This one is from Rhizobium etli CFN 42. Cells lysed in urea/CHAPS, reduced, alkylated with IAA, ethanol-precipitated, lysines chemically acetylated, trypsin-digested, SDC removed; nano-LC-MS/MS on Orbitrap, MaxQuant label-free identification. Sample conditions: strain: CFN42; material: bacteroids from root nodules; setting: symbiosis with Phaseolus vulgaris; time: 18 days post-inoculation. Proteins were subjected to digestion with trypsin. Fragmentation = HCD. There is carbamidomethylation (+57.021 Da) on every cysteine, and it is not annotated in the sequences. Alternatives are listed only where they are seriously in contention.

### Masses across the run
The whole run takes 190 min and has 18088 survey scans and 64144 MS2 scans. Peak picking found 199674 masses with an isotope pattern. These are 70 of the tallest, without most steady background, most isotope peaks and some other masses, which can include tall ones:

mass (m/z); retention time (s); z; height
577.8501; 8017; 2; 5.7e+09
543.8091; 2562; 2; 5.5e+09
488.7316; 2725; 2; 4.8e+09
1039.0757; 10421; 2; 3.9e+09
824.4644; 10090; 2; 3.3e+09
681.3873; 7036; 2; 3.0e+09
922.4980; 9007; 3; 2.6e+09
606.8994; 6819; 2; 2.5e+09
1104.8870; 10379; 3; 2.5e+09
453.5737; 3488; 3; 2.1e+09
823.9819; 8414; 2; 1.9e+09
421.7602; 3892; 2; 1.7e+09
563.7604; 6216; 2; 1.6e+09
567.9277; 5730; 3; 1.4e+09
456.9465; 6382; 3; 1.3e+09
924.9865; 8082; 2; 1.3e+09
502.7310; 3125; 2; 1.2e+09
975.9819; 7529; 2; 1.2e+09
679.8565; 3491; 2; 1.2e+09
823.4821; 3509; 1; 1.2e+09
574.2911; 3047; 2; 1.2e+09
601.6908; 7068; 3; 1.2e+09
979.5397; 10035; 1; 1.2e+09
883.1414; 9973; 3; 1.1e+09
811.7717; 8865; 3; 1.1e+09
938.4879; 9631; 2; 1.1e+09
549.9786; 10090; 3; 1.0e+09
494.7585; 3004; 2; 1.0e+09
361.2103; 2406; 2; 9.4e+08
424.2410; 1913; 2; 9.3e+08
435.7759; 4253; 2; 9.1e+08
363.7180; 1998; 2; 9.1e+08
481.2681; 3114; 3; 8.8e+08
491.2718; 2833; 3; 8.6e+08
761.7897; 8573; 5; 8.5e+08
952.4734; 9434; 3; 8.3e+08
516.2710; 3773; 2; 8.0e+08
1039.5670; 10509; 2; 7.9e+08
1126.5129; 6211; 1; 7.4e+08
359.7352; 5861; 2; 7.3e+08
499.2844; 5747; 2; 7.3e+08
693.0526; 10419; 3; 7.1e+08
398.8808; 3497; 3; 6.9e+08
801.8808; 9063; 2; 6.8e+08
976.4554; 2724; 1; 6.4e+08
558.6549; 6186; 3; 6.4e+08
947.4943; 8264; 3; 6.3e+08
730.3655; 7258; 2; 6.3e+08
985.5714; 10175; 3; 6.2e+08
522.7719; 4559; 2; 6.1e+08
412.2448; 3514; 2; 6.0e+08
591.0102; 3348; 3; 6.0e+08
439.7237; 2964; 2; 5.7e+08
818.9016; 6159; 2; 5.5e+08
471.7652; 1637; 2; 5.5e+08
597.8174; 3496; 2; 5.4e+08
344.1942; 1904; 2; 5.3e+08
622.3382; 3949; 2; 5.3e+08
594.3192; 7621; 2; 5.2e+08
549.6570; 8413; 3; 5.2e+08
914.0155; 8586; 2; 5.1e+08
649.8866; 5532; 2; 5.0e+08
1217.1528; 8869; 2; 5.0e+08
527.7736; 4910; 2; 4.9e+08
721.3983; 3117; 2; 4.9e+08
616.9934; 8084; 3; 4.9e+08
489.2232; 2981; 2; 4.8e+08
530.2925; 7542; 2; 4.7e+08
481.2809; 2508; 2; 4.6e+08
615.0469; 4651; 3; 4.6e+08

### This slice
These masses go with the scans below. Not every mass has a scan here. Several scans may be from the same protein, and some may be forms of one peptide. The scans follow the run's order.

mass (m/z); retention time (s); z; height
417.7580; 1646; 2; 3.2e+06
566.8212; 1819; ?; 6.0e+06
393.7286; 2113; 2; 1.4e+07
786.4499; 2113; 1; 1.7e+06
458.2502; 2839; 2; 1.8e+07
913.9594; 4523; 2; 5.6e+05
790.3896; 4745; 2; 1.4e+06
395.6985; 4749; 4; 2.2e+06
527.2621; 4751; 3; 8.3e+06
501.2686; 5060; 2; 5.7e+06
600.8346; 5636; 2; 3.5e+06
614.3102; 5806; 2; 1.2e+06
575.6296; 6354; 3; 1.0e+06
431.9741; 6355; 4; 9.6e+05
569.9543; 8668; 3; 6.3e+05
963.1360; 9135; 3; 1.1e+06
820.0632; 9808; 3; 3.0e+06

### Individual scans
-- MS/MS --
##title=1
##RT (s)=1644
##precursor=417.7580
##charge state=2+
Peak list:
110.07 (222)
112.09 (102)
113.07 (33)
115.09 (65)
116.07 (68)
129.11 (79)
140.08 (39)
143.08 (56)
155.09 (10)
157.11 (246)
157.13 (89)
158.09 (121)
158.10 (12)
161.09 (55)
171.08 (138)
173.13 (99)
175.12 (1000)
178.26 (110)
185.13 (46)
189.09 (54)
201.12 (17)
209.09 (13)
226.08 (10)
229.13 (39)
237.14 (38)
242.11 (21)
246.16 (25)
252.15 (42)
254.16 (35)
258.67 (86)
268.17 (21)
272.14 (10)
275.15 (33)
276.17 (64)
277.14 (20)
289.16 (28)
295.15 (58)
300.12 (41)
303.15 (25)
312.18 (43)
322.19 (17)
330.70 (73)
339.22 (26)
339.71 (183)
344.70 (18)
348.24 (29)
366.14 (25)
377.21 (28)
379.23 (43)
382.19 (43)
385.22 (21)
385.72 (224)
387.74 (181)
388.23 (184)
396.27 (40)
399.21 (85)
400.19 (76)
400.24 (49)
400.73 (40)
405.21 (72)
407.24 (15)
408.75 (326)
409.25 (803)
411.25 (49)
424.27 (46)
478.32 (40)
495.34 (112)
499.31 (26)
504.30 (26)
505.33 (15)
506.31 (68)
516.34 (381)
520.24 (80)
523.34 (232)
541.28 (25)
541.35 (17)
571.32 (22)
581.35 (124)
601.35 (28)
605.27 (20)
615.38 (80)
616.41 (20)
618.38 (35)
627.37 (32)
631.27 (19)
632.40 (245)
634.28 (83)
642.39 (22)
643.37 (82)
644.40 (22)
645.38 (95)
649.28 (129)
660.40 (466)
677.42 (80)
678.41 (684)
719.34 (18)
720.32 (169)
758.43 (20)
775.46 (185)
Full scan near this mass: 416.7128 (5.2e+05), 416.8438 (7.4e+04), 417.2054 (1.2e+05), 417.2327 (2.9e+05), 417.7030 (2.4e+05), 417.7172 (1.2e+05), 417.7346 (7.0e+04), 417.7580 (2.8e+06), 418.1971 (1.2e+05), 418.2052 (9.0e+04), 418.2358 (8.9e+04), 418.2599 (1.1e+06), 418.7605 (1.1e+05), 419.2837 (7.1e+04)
Call: RPGIVHR
Confidence: 99%
Alternatives: none found
Protein: Pseudouridine synthase (rluD, Q2K4Y2)
Fragment matches: imm. H at 110.07, imm. R-NH3 at 112.09, y(1)-H2O at 157.11, y(1)-NH3 at 158.09, y(1) at 175.12, b(2)-NH3 at 237.14, b(2) at 254.16, internal PGI at 268.17, y(2)-NH3 at 295.15, y(2) at 312.18, b(6)-NH3++ at 322.19, b(6)++ at 330.70, y(6)++ at 339.71, a(4) at 396.27, b(4)-NH3 at 407.24, p-H2O++ at 408.75, p-NH3++ at 409.25, y(3) at 411.25, b(4) at 424.27, a(5) at 495.34, internal PGIVH at 504.30, b(5)-H2O at 505.33, b(5)-NH3 at 506.31, b(5) at 523.34, y(5) at 581.35, a(6) at 632.40, b(6)-H2O at 642.39, b(6)-NH3 at 643.37, b(6) at 660.40, y(6) at 678.41

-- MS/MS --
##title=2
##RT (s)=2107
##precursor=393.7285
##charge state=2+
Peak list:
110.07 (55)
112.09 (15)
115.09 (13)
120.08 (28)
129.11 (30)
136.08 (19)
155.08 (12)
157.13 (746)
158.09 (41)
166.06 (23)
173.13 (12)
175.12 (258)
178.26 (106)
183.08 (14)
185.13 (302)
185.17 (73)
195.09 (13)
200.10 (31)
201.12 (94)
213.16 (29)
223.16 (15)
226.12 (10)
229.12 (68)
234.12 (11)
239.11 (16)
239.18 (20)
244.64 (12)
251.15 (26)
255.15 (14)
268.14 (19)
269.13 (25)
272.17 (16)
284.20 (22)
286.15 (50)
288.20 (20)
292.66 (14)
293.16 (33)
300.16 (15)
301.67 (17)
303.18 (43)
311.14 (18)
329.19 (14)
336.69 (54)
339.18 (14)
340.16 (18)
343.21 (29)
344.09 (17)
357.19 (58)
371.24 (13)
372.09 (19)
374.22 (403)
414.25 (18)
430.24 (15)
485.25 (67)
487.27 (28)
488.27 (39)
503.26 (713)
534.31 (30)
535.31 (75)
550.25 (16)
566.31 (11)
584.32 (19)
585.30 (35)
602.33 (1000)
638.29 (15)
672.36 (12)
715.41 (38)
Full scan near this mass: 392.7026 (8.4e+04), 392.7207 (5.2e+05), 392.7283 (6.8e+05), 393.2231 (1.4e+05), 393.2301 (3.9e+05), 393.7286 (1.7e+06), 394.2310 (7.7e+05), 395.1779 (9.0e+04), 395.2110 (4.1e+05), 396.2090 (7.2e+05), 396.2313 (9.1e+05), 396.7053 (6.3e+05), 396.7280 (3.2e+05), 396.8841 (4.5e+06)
Call: ALVEAQR
Confidence: 99%
Alternatives: none found
Protein: Cytidylate kinase (cmk, Q2KE12)
Fragment matches: imm. R-NH3 at 112.09, a(2) at 157.13, y(1)-NH3 at 158.09, y(1) at 175.12, b(2) at 185.13, internal LV-CO at 185.17, internal AQ at 200.10, internal VE-CO at 201.12, internal LV at 213.16, internal VE at 229.12, b(3) at 284.20, y(2)-NH3 at 286.15, y(5)-H2O++ at 292.66, internal VEA at 300.16, y(5)++ at 301.67, y(2) at 303.18, y(3)-NH3 at 357.19, y(3) at 374.22, y(4)-H2O at 485.25, y(4) at 503.26, y(5)-H2O at 584.32, y(5)-NH3 at 585.30, y(5) at 602.33, y(6) at 715.41

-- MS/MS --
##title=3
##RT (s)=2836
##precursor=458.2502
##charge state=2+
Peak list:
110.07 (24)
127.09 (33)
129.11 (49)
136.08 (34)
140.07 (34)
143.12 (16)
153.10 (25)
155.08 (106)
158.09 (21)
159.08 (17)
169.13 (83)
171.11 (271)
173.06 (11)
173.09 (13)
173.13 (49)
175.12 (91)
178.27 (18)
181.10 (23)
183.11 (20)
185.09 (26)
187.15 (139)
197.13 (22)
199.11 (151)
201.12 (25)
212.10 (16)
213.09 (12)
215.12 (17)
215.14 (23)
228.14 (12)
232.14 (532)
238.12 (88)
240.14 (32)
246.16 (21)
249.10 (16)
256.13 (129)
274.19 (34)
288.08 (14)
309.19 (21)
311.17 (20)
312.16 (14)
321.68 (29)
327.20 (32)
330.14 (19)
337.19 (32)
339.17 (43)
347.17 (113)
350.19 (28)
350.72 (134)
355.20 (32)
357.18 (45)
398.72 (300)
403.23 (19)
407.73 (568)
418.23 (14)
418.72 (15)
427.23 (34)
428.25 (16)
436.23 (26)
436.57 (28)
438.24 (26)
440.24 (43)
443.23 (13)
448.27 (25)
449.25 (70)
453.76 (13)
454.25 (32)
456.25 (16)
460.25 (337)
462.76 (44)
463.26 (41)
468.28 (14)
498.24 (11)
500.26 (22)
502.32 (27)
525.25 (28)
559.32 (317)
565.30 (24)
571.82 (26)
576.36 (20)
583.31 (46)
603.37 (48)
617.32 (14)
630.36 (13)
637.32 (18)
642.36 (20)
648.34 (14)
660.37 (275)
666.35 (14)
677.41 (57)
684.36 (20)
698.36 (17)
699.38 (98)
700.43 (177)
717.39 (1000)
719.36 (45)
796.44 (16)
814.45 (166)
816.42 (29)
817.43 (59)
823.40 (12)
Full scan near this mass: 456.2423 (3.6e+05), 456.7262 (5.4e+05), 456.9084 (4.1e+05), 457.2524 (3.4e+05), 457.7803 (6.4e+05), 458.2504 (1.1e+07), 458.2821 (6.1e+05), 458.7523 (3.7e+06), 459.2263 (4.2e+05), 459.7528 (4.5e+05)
Call: TPGTVLDGR
Confidence: 99%
Alternatives: none found
Protein: Cytidylate kinase (cmk, Q2KE12)
Fragment matches: internal PG-CO at 127.09, internal PG at 155.08, y(1)-NH3 at 158.09, internal GT at 159.08, a(2) at 171.11, internal DG at 173.06, internal TV-CO at 173.13, y(1) at 175.12, b(2)-H2O at 181.10, internal TV-H2O at 183.11, b(2) at 199.11, internal TV at 201.12, y(2)-NH3 at 215.12, a(3) at 228.14, y(2) at 232.14, b(3)-H2O at 238.12, b(3) at 256.13, y(6)-H2O++ at 321.68, y(3)-NH3 at 330.14, b(4)-H2O at 339.17, y(3) at 347.17, y(7)-H2O++ at 350.19, internal PGTV at 355.20, b(4) at 357.18, y(8)-H2O++ at 398.72, y(8)++ at 407.73, a(5) at 428.25, b(5)-H2O at 438.24, y(4)-NH3 at 443.23, p-H2O++ at 449.25, b(5) at 456.25, y(4) at 460.25, internal PGTVL at 468.28, y(5) at 559.32, internal PGTVLD at 583.31, y(6)-H2O at 642.36, y(6) at 660.37, b(7)-H2O at 666.35, b(7) at 684.36, y(7)-H2O at 699.38, y(7) at 717.39, y(8)-H2O at 796.44, y(8) at 814.45

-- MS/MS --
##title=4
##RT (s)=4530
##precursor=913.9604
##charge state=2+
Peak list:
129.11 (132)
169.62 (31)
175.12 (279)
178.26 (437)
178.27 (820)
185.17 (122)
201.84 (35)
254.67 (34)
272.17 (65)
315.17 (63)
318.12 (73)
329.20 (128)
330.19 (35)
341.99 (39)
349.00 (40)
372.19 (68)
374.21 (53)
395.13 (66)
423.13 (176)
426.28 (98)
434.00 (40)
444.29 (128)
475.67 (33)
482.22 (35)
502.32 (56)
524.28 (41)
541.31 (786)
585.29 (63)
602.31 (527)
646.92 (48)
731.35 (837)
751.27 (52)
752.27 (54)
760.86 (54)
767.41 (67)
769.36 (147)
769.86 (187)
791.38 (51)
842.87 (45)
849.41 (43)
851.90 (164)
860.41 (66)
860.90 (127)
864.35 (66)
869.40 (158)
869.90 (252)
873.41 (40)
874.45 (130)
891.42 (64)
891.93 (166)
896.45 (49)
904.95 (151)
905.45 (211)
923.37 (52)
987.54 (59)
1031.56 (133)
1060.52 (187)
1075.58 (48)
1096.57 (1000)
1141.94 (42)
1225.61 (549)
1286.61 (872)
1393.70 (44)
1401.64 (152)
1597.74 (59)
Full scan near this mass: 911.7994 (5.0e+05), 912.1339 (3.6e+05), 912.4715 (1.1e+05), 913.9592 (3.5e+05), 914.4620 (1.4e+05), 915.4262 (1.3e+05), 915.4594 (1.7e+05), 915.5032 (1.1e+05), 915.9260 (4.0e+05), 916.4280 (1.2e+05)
Call: IVGRDPETLDEPAVCR
Confidence: 90%
Alternatives: none found
Protein: Cobalamin biosynthesis protein CobD (cobD, Q2K7C8)
Fragment matches: y(1) at 175.12, a(2) at 185.17, y(2)-NH3 at 318.12, b(4) at 426.28, b(5)-NH3 at 524.28, b(5) at 541.31, y(5)-NH3 at 585.29, y(5) at 602.31, y(6) at 731.35, b(7) at 767.41, p-H2O++ at 904.95, p-NH3++ at 905.45, y(9) at 1060.52, b(10) at 1096.57, b(11) at 1225.61, y(11) at 1286.61, b(13) at 1393.70, y(12) at 1401.64, y(14)-NH3 at 1597.74

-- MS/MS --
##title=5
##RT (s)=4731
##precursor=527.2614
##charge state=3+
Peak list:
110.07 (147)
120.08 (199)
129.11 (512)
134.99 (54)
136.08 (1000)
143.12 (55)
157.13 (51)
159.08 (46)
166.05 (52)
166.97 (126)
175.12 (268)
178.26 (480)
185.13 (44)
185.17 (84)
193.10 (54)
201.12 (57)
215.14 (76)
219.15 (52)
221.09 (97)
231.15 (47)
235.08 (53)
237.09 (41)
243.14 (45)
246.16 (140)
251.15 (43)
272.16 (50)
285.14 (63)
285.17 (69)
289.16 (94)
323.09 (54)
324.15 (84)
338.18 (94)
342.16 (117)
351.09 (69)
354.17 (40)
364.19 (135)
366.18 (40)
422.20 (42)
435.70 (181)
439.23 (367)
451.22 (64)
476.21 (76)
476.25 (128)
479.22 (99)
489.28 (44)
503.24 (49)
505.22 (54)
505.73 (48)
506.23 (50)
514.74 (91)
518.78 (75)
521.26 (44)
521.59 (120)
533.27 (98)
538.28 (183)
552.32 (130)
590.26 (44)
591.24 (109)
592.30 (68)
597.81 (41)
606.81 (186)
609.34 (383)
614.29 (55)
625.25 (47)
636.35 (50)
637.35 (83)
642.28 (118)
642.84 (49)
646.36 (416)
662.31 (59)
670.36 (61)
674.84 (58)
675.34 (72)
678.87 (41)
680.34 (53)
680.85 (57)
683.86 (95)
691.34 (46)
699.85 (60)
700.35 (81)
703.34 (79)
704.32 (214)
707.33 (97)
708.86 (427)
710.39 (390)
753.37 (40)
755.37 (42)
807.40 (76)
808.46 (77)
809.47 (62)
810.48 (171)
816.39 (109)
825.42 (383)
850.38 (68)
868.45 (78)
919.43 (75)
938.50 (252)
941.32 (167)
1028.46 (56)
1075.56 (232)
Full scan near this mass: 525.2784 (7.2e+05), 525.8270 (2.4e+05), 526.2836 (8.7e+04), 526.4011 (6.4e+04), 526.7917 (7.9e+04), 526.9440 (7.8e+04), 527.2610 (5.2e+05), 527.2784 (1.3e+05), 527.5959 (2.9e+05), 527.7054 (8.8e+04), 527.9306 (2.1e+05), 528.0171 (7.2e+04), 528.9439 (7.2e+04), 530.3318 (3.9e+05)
Call: YGFHHLDTGLTYR
Confidence: 99%
Alternatives: none found
Protein: Cytidylate kinase (cmk, Q2KE12)
Fragment matches: imm. H at 110.07, imm. F at 120.08, imm. Y at 136.08, internal TG at 159.08, y(1) at 175.12, a(2) at 193.10, internal LT at 215.14, b(2) at 221.09, internal HL at 251.15, internal TGL at 272.16, internal FH at 285.14, y(2) at 338.18, internal GFH at 342.16, internal HLD at 366.18, b(7)++ at 435.70, y(3) at 439.23, internal GFHH at 479.22, internal HHLD at 503.24, b(4) at 505.22, b(9)-H2O++ at 505.73, b(9)-H2O++ 13C at 506.23, b(9)++ at 514.74, p-H2O+++ at 521.26, p-NH3+++ at 521.59, y(9)++ at 538.28, y(4) at 552.32, y(10)-H2O++ at 597.81, y(10)++ at 606.81, y(5) at 609.34, a(5) at 614.29, b(5) at 642.28, y(11)++ at 680.34, y(11)++ 13C at 680.85, y(12)-H2O++ at 699.85, y(12)-H2O++ 13C at 700.35, b(12)++ at 703.34, y(12)++ at 708.86, y(6) at 710.39, b(6) at 755.37, y(7)-H2O at 807.40, y(7) at 825.42, y(8) at 938.50, b(9) at 1028.46, y(9) at 1075.56

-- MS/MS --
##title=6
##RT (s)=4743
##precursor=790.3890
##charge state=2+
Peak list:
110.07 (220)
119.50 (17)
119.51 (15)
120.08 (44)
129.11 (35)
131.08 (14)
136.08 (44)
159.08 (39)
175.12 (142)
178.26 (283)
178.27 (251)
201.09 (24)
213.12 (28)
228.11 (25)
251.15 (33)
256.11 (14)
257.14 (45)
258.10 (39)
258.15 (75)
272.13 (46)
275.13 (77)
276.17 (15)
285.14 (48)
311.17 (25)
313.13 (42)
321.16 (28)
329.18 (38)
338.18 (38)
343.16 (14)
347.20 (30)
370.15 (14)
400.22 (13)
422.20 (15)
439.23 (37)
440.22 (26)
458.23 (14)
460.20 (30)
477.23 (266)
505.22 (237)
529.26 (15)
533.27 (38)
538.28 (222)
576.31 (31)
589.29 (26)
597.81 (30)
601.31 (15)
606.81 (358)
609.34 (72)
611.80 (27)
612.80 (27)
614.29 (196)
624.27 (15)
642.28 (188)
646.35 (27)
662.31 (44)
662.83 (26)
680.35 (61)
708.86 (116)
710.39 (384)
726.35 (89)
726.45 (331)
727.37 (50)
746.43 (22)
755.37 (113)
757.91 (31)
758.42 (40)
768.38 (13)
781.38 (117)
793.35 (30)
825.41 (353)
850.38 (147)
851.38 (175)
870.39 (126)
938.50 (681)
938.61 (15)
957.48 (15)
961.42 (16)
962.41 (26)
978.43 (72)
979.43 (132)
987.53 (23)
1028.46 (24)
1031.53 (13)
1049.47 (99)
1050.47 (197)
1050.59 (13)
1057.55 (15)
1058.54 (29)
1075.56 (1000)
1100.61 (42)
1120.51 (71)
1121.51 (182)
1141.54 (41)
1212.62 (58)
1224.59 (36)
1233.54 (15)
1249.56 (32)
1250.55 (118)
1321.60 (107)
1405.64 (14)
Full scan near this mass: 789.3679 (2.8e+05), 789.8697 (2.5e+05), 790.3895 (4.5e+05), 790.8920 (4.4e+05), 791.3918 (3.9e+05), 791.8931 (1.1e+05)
The same neutral mass as scan 5, in a different charge state and at about the same time. Recurring here: that scan's y(6), y(7), y(8), y(9), y(9)++, y(10)++, y(11)++ and y(12)++.
Call: YGFHHLDTGLTYR
Confidence: 99%
Alternatives: none found
Protein: Cytidylate kinase (cmk, Q2KE12)
Fragment matches: imm. H at 110.07, imm. F at 120.08, imm. Y at 136.08, y(1) at 175.12, internal HL at 251.15, internal FH-CO at 257.14, internal HH at 275.13, internal FH at 285.14, y(2)-NH3 at 321.16, y(2) at 338.18, y(3)-NH3 at 422.20, y(3) at 439.23, a(4) at 477.23, b(4) at 505.22, y(9)++ at 538.28, y(10)-H2O++ at 597.81, y(10)++ at 606.81, y(5) at 609.34, b(11)-H2O++ at 612.80, a(5) at 614.29, b(5)-H2O at 624.27, b(5) at 642.28, y(11)++ at 680.35, y(12)++ at 708.86, y(6) at 710.39, a(6) at 727.37, b(6) at 755.37, p-H2O++ at 781.38, y(7) at 825.41, b(7) at 870.39, y(8) at 938.50, b(9) at 1028.46, y(9)-H2O at 1057.55, y(9)-NH3 at 1058.54, y(9) at 1075.56, b(10) at 1141.54, y(10) at 1212.62, b(11)-H2O at 1224.59
Likely co-fragmented peptide: SAVAEAAQGMEGEATR (2+, m/z 789.37): b(2) at 159.08, b(3) at 258.15, y(2) at 276.17, b(4) at 329.18, y(3) at 347.20, b(5) at 458.23, b(6) at 529.26, y(5) at 533.27, y(6) at 662.31, y(7) at 793.35, y(8) at 850.38, y(9) at 978.43, y(10) at 1049.47, y(11) at 1120.51, y(12) at 1249.56

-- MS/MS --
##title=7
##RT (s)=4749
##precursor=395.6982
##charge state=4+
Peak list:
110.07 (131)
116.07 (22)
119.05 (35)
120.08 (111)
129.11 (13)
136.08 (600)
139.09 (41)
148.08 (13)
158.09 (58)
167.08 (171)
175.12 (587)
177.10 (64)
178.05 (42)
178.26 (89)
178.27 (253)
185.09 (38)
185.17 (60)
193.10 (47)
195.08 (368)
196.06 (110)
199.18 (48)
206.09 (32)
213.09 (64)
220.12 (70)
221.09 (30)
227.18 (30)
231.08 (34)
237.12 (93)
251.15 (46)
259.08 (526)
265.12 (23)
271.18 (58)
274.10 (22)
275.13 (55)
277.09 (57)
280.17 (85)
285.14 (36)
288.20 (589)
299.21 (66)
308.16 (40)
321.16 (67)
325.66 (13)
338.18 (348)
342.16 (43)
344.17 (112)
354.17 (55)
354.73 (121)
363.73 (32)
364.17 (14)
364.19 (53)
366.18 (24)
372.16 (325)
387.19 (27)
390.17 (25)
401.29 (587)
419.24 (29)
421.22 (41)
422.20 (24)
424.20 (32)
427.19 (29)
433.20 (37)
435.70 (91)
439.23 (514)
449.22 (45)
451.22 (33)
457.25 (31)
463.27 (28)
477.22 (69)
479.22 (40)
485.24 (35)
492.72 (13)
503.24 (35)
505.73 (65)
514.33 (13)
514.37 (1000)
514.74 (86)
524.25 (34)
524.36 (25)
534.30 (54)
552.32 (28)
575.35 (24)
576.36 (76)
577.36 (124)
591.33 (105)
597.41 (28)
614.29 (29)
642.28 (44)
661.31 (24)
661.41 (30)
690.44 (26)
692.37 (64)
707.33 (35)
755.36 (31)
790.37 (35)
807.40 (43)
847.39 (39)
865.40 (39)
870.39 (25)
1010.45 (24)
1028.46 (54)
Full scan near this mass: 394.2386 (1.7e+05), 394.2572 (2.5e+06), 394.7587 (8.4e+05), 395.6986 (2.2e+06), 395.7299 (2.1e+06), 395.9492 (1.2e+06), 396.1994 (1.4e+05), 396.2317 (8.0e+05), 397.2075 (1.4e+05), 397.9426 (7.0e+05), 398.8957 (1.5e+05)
The same neutral mass as scan 6, at another charge and at about the same time. Shared peaks include scan 6's b(5), b(6), b(7), b(9), y(1), y(2) and y(3).
Call: YGFHHLDTGLTYR
Confidence: 99%
Alternatives: none found
Protein: Cytidylate kinase (cmk, Q2KE12)
Fragment matches: imm. H at 110.07, imm. F at 120.08, imm. Y at 136.08, y(1)-NH3 at 158.09, y(1) at 175.12, a(2) at 193.10, y(3)++ at 220.12, b(2) at 221.09, internal DTG at 274.10, y(2)-NH3 at 321.16, y(2) at 338.18, internal GFH at 342.16, internal HLD at 366.18, internal LDTG at 387.19, y(3)-H2O at 421.22, b(7)++ at 435.70, y(3) at 439.23, b(8)-H2O++ at 477.22, internal GFHH at 479.22, internal HHLD at 503.24, b(9)-H2O++ at 505.73, b(9)++ at 514.74, y(4)-H2O at 534.30, y(4) at 552.32, y(5)-H2O at 591.33, a(5) at 614.29, b(5) at 642.28, y(6)-H2O at 692.37, b(6) at 755.36, y(7)-H2O at 807.40, b(7) at 870.39, b(9)-H2O at 1010.45, b(9) at 1028.46

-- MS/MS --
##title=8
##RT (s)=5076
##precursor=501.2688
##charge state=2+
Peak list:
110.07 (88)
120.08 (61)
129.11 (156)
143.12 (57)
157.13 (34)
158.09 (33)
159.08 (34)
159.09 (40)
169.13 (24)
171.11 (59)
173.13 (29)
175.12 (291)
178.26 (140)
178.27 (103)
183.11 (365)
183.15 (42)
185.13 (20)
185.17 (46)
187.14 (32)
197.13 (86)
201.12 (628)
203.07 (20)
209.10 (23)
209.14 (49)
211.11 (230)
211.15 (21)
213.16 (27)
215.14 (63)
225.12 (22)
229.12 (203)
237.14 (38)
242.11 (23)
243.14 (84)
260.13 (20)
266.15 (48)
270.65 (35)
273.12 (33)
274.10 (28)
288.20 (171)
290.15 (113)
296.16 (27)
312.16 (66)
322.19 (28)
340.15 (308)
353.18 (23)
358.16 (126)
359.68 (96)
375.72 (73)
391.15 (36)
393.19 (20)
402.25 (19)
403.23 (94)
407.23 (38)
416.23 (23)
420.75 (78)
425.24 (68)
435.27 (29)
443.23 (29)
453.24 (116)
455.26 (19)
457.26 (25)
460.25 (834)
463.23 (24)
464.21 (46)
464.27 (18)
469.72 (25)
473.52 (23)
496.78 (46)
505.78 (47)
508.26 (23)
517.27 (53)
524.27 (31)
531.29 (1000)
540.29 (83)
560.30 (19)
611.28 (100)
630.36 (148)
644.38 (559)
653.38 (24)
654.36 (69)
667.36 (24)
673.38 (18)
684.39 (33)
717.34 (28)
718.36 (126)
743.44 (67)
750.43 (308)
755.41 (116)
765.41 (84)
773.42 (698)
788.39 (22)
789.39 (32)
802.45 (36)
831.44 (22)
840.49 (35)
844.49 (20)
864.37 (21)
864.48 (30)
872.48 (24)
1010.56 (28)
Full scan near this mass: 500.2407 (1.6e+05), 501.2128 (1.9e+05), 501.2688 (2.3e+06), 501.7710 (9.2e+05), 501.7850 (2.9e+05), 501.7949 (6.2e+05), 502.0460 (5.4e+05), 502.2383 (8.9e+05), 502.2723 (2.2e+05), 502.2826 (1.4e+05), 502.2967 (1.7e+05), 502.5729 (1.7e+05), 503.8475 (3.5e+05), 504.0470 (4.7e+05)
Call: EVELAGLDR
Confidence: 99%
Alternatives: none found
Protein: Cytidylate kinase (cmk, Q2KE12)
Fragment matches: internal GL-CO at 143.12, internal LA-CO at 157.13, y(1)-NH3 at 158.09, internal GL at 171.11, y(1) at 175.12, internal LA at 185.13, a(2) at 201.12, b(2)-H2O at 211.11, internal EL-CO at 215.14, internal EL-H2O at 225.12, b(2) at 229.12, internal EL at 243.14, y(5)++ at 266.15, y(2)-NH3 at 273.12, y(2) at 290.15, b(3)-H2O at 340.15, b(3) at 358.16, y(3) at 403.23, y(4)-NH3 at 443.23, b(4)-H2O at 453.24, y(4) at 460.25, b(5)-H2O at 524.27, y(5) at 531.29, y(6) at 644.38, y(7)-H2O at 755.41, y(7) at 773.42, y(8) at 872.48

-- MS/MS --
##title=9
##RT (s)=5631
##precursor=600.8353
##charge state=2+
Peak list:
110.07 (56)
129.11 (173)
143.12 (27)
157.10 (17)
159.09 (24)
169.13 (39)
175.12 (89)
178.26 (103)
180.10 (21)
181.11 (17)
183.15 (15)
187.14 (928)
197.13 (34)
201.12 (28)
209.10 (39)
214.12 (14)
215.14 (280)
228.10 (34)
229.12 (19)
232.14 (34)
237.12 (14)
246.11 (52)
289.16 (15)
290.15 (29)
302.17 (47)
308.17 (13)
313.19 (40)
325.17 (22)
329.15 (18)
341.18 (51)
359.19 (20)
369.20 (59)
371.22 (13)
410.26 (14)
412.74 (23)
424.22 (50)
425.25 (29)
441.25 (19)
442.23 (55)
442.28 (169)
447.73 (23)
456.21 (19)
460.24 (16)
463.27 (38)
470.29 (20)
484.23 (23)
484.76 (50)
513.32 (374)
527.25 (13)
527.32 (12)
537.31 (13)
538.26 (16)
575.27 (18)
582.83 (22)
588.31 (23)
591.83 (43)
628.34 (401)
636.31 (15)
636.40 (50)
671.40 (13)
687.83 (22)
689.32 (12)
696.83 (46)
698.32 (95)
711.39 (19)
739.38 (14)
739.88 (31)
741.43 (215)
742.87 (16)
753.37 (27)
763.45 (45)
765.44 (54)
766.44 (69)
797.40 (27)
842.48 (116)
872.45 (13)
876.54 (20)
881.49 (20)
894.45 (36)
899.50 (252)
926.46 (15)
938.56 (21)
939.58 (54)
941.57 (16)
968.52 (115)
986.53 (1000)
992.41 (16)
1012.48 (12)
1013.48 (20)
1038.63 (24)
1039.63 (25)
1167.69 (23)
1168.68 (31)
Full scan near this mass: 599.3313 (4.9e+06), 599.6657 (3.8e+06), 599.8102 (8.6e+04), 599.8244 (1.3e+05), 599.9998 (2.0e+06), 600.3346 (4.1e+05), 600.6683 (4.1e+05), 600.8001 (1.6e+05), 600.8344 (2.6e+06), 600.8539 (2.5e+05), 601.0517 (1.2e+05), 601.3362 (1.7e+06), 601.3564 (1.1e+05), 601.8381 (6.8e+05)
Call: TLSGTIDAPLGR
Confidence: 99%
Alternatives: none found
Protein: Pseudouridine synthase (rluD, Q2K4Y2)
Fragment matches: y(1) at 175.12, a(2) at 187.14, b(2)-H2O at 197.13, internal LS at 201.12, b(2) at 215.14, internal SGT-H2O at 228.10, internal ID at 229.12, y(2) at 232.14, internal SGT at 246.11, b(3) at 302.17, b(4)-H2O at 341.18, b(4) at 359.19, y(7)++ at 371.22, y(8)-H2O++ at 412.74, y(4)-NH3 at 425.25, y(9)-H2O++ at 441.25, b(5)-H2O at 442.23, y(4) at 442.28, b(5) at 460.24, y(10)-H2O++ at 484.76, y(5) at 513.32, p-H2O++ at 591.83, y(6) at 628.34, y(7) at 741.43, y(8) at 842.48, y(9)-H2O at 881.49, y(9) at 899.50, y(10)-H2O at 968.52, y(10) at 986.53

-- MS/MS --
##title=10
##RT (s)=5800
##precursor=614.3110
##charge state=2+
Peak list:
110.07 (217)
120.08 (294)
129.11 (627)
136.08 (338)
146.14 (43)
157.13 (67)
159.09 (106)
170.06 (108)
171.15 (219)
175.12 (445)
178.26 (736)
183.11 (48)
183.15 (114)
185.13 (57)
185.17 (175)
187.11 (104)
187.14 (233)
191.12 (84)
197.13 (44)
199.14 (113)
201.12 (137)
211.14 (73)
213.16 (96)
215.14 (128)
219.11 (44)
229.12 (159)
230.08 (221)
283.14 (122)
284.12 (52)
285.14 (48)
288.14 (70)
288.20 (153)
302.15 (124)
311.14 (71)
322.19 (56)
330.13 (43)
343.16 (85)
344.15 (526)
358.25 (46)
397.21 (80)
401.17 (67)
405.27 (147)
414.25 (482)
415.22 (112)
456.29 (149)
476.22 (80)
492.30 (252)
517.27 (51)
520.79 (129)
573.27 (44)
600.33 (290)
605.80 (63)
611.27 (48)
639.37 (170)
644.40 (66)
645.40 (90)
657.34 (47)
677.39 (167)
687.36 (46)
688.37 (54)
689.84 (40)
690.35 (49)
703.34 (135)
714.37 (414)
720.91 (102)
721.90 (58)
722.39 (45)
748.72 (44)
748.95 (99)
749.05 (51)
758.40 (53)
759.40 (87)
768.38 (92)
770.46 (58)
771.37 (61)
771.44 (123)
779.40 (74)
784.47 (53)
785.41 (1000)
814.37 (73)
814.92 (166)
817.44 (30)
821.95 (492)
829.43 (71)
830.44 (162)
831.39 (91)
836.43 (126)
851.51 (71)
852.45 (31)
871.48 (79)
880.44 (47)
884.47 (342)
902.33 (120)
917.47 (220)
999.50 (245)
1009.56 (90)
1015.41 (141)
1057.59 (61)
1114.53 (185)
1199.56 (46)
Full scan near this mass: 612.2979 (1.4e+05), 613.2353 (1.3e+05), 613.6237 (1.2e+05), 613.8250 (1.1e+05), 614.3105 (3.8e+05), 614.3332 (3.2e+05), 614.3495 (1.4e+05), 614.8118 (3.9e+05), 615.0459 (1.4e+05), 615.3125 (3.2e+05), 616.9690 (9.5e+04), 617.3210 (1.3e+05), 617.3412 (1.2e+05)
Call: LDDVANWPAAR
Confidence: 99%
Alternatives: none found
Protein: Cobalamin biosynthesis protein CobD (cobD, Q2K7C8)
Fragment matches: imm. W at 159.09, y(1) at 175.12, a(2) at 201.12, b(2) at 229.12, internal DDV at 330.13, b(3) at 344.15, internal DDVA at 401.17, y(4) at 414.25, y(5) at 600.33, p-NH3++ at 605.80, b(6)-NH3 at 611.27, y(6) at 714.37, y(7)-NH3 at 768.38, y(7) at 785.41, b(7) at 814.37, y(8) at 884.47, y(9) at 999.50, y(10) at 1114.53

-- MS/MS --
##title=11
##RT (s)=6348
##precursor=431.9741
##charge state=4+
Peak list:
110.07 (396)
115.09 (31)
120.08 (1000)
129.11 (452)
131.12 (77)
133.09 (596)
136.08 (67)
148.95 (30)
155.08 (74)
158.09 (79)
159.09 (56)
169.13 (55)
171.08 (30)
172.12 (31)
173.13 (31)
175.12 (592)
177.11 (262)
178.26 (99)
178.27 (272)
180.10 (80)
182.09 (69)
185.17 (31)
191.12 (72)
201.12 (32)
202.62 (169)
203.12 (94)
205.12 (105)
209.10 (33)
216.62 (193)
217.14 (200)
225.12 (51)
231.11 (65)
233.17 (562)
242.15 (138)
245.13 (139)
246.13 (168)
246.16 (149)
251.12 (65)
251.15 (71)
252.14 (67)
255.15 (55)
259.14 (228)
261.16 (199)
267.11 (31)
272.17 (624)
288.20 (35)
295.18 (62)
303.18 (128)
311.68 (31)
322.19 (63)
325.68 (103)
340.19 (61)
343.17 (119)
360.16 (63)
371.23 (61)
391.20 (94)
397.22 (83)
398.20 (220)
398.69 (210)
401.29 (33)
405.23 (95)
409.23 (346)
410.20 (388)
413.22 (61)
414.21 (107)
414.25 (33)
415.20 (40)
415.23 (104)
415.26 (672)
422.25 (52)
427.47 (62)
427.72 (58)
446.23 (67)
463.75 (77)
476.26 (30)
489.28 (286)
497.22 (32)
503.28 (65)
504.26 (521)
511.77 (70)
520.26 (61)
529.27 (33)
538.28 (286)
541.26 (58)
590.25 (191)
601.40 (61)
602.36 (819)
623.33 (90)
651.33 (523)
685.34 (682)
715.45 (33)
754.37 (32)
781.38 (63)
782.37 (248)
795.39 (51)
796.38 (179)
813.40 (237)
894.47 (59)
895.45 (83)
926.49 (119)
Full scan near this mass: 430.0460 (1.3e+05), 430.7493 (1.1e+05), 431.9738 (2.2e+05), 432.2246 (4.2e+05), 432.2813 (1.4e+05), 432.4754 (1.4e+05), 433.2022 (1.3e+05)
Call: QALHAFMLQFEHPR
Confidence: 99%
Alternatives: none found
Protein: Pseudouridine synthase (rluD, Q2K4Y2)
Fragment matches: imm. H at 110.07, imm. F at 120.08, y(1)-NH3 at 158.09, y(1) at 175.12, b(2)-H2O at 182.09, y(3)++ at 205.12, internal HA at 209.10, b(4)-H2O++ at 216.62, internal ML-CO at 217.14, internal LQ at 242.15, internal ML at 245.13, internal LH at 251.15, b(5)-H2O++ at 252.14, y(2)-NH3 at 255.15, internal EH at 267.11, y(2) at 272.17, b(3)-H2O at 295.18, internal ALH at 322.19, b(6)-H2O++ at 325.68, y(5)++ at 343.17, b(7)-H2O++ at 391.20, y(6)-H2O++ at 398.20, y(6)-NH3++ at 398.69, y(3) at 409.23, p-H2O++++ at 427.47, p-H2O++++ 13C at 427.72, y(7)++ at 463.75, b(5)-H2O at 503.28, b(5)-NH3 at 504.26, b(9)-H2O++ at 511.77, y(4)-H2O at 520.26, y(8)++ at 529.27, y(4) at 538.28, b(6)-NH3 at 651.33, y(5) at 685.34, b(7)-H2O at 781.38, b(7)-NH3 at 782.37, y(6)-H2O at 795.39, y(6)-NH3 at 796.38, y(6) at 813.40, b(8)-H2O at 894.47, b(8)-NH3 at 895.45, y(7) at 926.49

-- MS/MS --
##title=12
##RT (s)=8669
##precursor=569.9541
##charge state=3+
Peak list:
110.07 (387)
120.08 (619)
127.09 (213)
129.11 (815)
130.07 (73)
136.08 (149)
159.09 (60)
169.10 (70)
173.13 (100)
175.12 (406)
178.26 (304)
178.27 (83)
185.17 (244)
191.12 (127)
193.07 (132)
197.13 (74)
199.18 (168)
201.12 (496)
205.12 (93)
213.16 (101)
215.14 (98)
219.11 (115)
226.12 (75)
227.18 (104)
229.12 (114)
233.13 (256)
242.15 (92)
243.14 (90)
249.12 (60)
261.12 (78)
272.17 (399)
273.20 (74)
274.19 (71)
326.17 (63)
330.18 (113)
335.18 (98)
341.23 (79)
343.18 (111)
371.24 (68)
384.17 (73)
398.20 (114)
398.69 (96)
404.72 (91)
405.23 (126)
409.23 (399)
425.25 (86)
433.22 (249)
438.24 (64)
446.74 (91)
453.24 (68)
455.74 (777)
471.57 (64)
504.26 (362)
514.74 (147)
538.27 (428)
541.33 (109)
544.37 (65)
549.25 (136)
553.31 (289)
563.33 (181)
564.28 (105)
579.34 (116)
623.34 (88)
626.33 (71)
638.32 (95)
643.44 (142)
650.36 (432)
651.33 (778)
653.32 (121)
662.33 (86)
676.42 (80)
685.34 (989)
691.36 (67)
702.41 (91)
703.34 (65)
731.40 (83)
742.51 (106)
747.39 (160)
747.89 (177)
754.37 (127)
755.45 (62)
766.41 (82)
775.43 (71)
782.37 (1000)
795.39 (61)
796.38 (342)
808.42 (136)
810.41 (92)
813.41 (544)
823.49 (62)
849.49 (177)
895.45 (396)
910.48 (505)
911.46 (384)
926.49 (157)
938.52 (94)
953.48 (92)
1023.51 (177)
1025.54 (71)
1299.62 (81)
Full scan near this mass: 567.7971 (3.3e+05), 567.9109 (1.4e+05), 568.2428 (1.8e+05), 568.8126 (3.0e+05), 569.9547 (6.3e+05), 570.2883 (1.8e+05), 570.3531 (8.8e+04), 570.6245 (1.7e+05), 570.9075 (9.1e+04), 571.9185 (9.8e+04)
Compared with scan 11, the neutral mass is about 17.03 Da lighter. Recurring here: scan 11's y(2), y(3), y(3)++, y(4), y(5), y(5)++, y(6) and y(7).
Call: (pyro)-QALHAFMLQFEHPR
Confidence: 99%
Alternatives: none found
Protein: Pseudouridine synthase (rluD, Q2K4Y2)
Fragment matches: imm. H at 110.07, imm. F at 120.08, y(1) at 175.12, internal AF-CO at 191.12, y(3)++ at 205.12, internal AF at 219.11, internal LQ at 242.15, y(4)-NH3++ at 261.12, y(2) at 272.17, b(6)++ at 326.17, y(5)++ at 343.18, y(6)-H2O++ at 398.20, y(6)-NH3++ at 398.69, a(4) at 405.23, y(3) at 409.23, b(4) at 433.22, y(11)+++ at 471.57, b(5) at 504.26, y(4) at 538.27, p-NH3+++ at 564.28, a(6) at 623.34, y(10)++ at 638.32, b(6) at 651.33, y(5) at 685.34, a(7) at 754.37, b(7) at 782.37, y(6)-H2O at 795.39, y(6)-NH3 at 796.38, y(6) at 813.41, b(8) at 895.45, y(7) at 926.49, b(9) at 1023.51, b(11) at 1299.62

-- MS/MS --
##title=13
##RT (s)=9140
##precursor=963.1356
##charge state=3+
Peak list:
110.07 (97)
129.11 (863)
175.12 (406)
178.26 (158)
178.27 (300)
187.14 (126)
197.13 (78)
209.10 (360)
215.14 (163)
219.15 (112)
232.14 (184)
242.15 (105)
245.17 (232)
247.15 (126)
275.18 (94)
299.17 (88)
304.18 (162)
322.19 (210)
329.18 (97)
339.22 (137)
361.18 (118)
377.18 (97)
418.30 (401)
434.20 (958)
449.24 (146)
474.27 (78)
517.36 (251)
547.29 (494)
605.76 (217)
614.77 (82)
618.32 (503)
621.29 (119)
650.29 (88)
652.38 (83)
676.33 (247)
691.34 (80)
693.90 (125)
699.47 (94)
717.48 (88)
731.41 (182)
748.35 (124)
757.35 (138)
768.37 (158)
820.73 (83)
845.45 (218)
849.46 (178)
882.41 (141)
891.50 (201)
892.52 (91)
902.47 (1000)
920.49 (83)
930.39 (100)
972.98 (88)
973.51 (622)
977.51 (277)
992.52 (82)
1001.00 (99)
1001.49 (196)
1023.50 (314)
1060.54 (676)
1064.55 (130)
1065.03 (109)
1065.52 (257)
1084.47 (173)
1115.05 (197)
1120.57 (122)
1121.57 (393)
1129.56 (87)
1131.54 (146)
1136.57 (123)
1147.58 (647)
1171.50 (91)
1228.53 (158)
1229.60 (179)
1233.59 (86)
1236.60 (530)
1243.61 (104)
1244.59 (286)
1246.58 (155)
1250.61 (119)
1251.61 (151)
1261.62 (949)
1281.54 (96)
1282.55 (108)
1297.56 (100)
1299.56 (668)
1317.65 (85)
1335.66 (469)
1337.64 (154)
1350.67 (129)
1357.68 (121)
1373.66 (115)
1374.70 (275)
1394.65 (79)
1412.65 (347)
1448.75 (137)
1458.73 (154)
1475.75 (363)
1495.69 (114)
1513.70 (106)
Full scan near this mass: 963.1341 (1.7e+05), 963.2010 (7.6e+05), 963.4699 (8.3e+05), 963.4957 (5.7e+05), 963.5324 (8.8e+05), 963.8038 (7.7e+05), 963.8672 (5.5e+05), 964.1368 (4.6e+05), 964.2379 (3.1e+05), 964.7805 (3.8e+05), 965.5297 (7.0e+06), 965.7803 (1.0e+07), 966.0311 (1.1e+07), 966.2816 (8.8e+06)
Call: unidentified

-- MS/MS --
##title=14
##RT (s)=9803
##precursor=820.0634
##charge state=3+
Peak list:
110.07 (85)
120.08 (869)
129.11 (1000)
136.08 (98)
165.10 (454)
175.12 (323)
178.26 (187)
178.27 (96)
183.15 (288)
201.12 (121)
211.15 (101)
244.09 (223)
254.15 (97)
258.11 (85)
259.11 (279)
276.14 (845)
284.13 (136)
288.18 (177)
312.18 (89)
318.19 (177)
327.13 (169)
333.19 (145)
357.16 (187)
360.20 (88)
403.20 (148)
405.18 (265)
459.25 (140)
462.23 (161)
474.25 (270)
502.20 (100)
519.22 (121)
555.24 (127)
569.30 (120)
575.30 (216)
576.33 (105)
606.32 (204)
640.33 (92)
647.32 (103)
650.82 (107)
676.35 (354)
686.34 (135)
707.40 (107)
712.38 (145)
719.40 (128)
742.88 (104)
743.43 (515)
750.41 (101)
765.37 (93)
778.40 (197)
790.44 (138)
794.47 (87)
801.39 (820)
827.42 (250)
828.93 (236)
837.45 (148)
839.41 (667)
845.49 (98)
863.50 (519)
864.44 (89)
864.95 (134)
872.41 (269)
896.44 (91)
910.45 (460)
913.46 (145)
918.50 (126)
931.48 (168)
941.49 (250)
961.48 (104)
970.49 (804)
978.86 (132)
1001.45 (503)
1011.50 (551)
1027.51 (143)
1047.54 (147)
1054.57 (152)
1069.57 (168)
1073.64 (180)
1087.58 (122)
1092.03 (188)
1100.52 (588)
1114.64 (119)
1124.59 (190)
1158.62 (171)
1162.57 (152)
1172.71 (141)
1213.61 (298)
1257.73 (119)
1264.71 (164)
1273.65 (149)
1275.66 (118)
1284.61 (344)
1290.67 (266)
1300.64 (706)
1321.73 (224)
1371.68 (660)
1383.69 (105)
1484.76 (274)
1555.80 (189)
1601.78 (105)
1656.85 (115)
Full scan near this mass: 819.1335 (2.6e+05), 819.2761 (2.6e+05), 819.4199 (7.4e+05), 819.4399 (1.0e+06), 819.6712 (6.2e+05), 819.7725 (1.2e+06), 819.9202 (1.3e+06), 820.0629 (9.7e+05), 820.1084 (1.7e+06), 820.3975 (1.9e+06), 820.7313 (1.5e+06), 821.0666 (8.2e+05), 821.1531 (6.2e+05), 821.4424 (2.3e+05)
Call: FQENPDATALASLVECHLETGR
Confidence: 99%
Alternatives: none found
Protein: Pseudouridine synthase (rluD, Q2K4Y2)
Fragment matches: imm. H at 110.07, imm. F at 120.08, y(1) at 175.12, b(2)-NH3 at 259.11, b(2) at 276.14, internal PDA at 284.13, internal NPD at 327.13, y(3) at 333.19, b(3) at 405.18, y(4) at 462.23, b(4)-NH3 at 502.20, b(4) at 519.22, internal PDATAL at 569.30, y(11)++ at 650.82, y(12)++ at 686.34, y(6) at 712.38, y(13)++ at 742.88, y(14)++ at 778.40, y(15)++ at 828.93, y(7) at 872.41, y(18)-H2O++ at 961.48, y(18)++ at 970.49, y(8) at 1001.45, y(19)++ at 1027.51, y(20)++ at 1092.03, y(9) at 1100.52, y(10) at 1213.61, y(11) at 1300.64, y(12) at 1371.68, y(13) at 1484.76, y(14) at 1555.80, y(15) at 1656.85

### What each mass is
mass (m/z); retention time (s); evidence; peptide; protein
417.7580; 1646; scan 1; RPGIVHR; rluD
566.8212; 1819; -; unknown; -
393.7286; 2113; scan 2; ALVEAQR; cmk
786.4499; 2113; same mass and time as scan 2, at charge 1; ALVEAQR; cmk
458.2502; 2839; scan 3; TPGTVLDGR; cmk
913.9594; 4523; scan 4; IVGRDPETLDEPAVCR; cobD
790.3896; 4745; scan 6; YGFHHLDTGLTYR; cmk
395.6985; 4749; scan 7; YGFHHLDTGLTYR; cmk
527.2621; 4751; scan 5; YGFHHLDTGLTYR; cmk
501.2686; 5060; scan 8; EVELAGLDR; cmk
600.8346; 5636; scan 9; TLSGTIDAPLGR; rluD
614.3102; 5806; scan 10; LDDVANWPAAR; cobD
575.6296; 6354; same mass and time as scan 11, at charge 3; QALHAFMLQFEHPR; rluD
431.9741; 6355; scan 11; QALHAFMLQFEHPR; rluD
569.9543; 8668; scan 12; (pyro)-QALHAFMLQFEHPR; rluD
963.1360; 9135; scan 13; unknown; -
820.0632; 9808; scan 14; FQENPDATALASLVECHLETGR; rluD

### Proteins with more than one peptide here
- Scans 1, 9, 11, 12 and 14: 4 peptides of Pseudouridine synthase (rluD, Q2K4Y2). These scans cover residues 154-160, 208-219, 250-271 and 317-330 of its 354 residues.
- Scans 2, 3, 5, 6, 7 and 8: 4 peptides of Cytidylate kinase (cmk, Q2KE12). These scans cover residues 72-84, 109-117, 141-147 and 153-161 of its 258 residues.
- Scans 4 and 10: 2 peptides of Cobalamin biosynthesis protein CobD (cobD, Q2K7C8). These scans cover residues 134-149 and 208-218 of its 326 residues.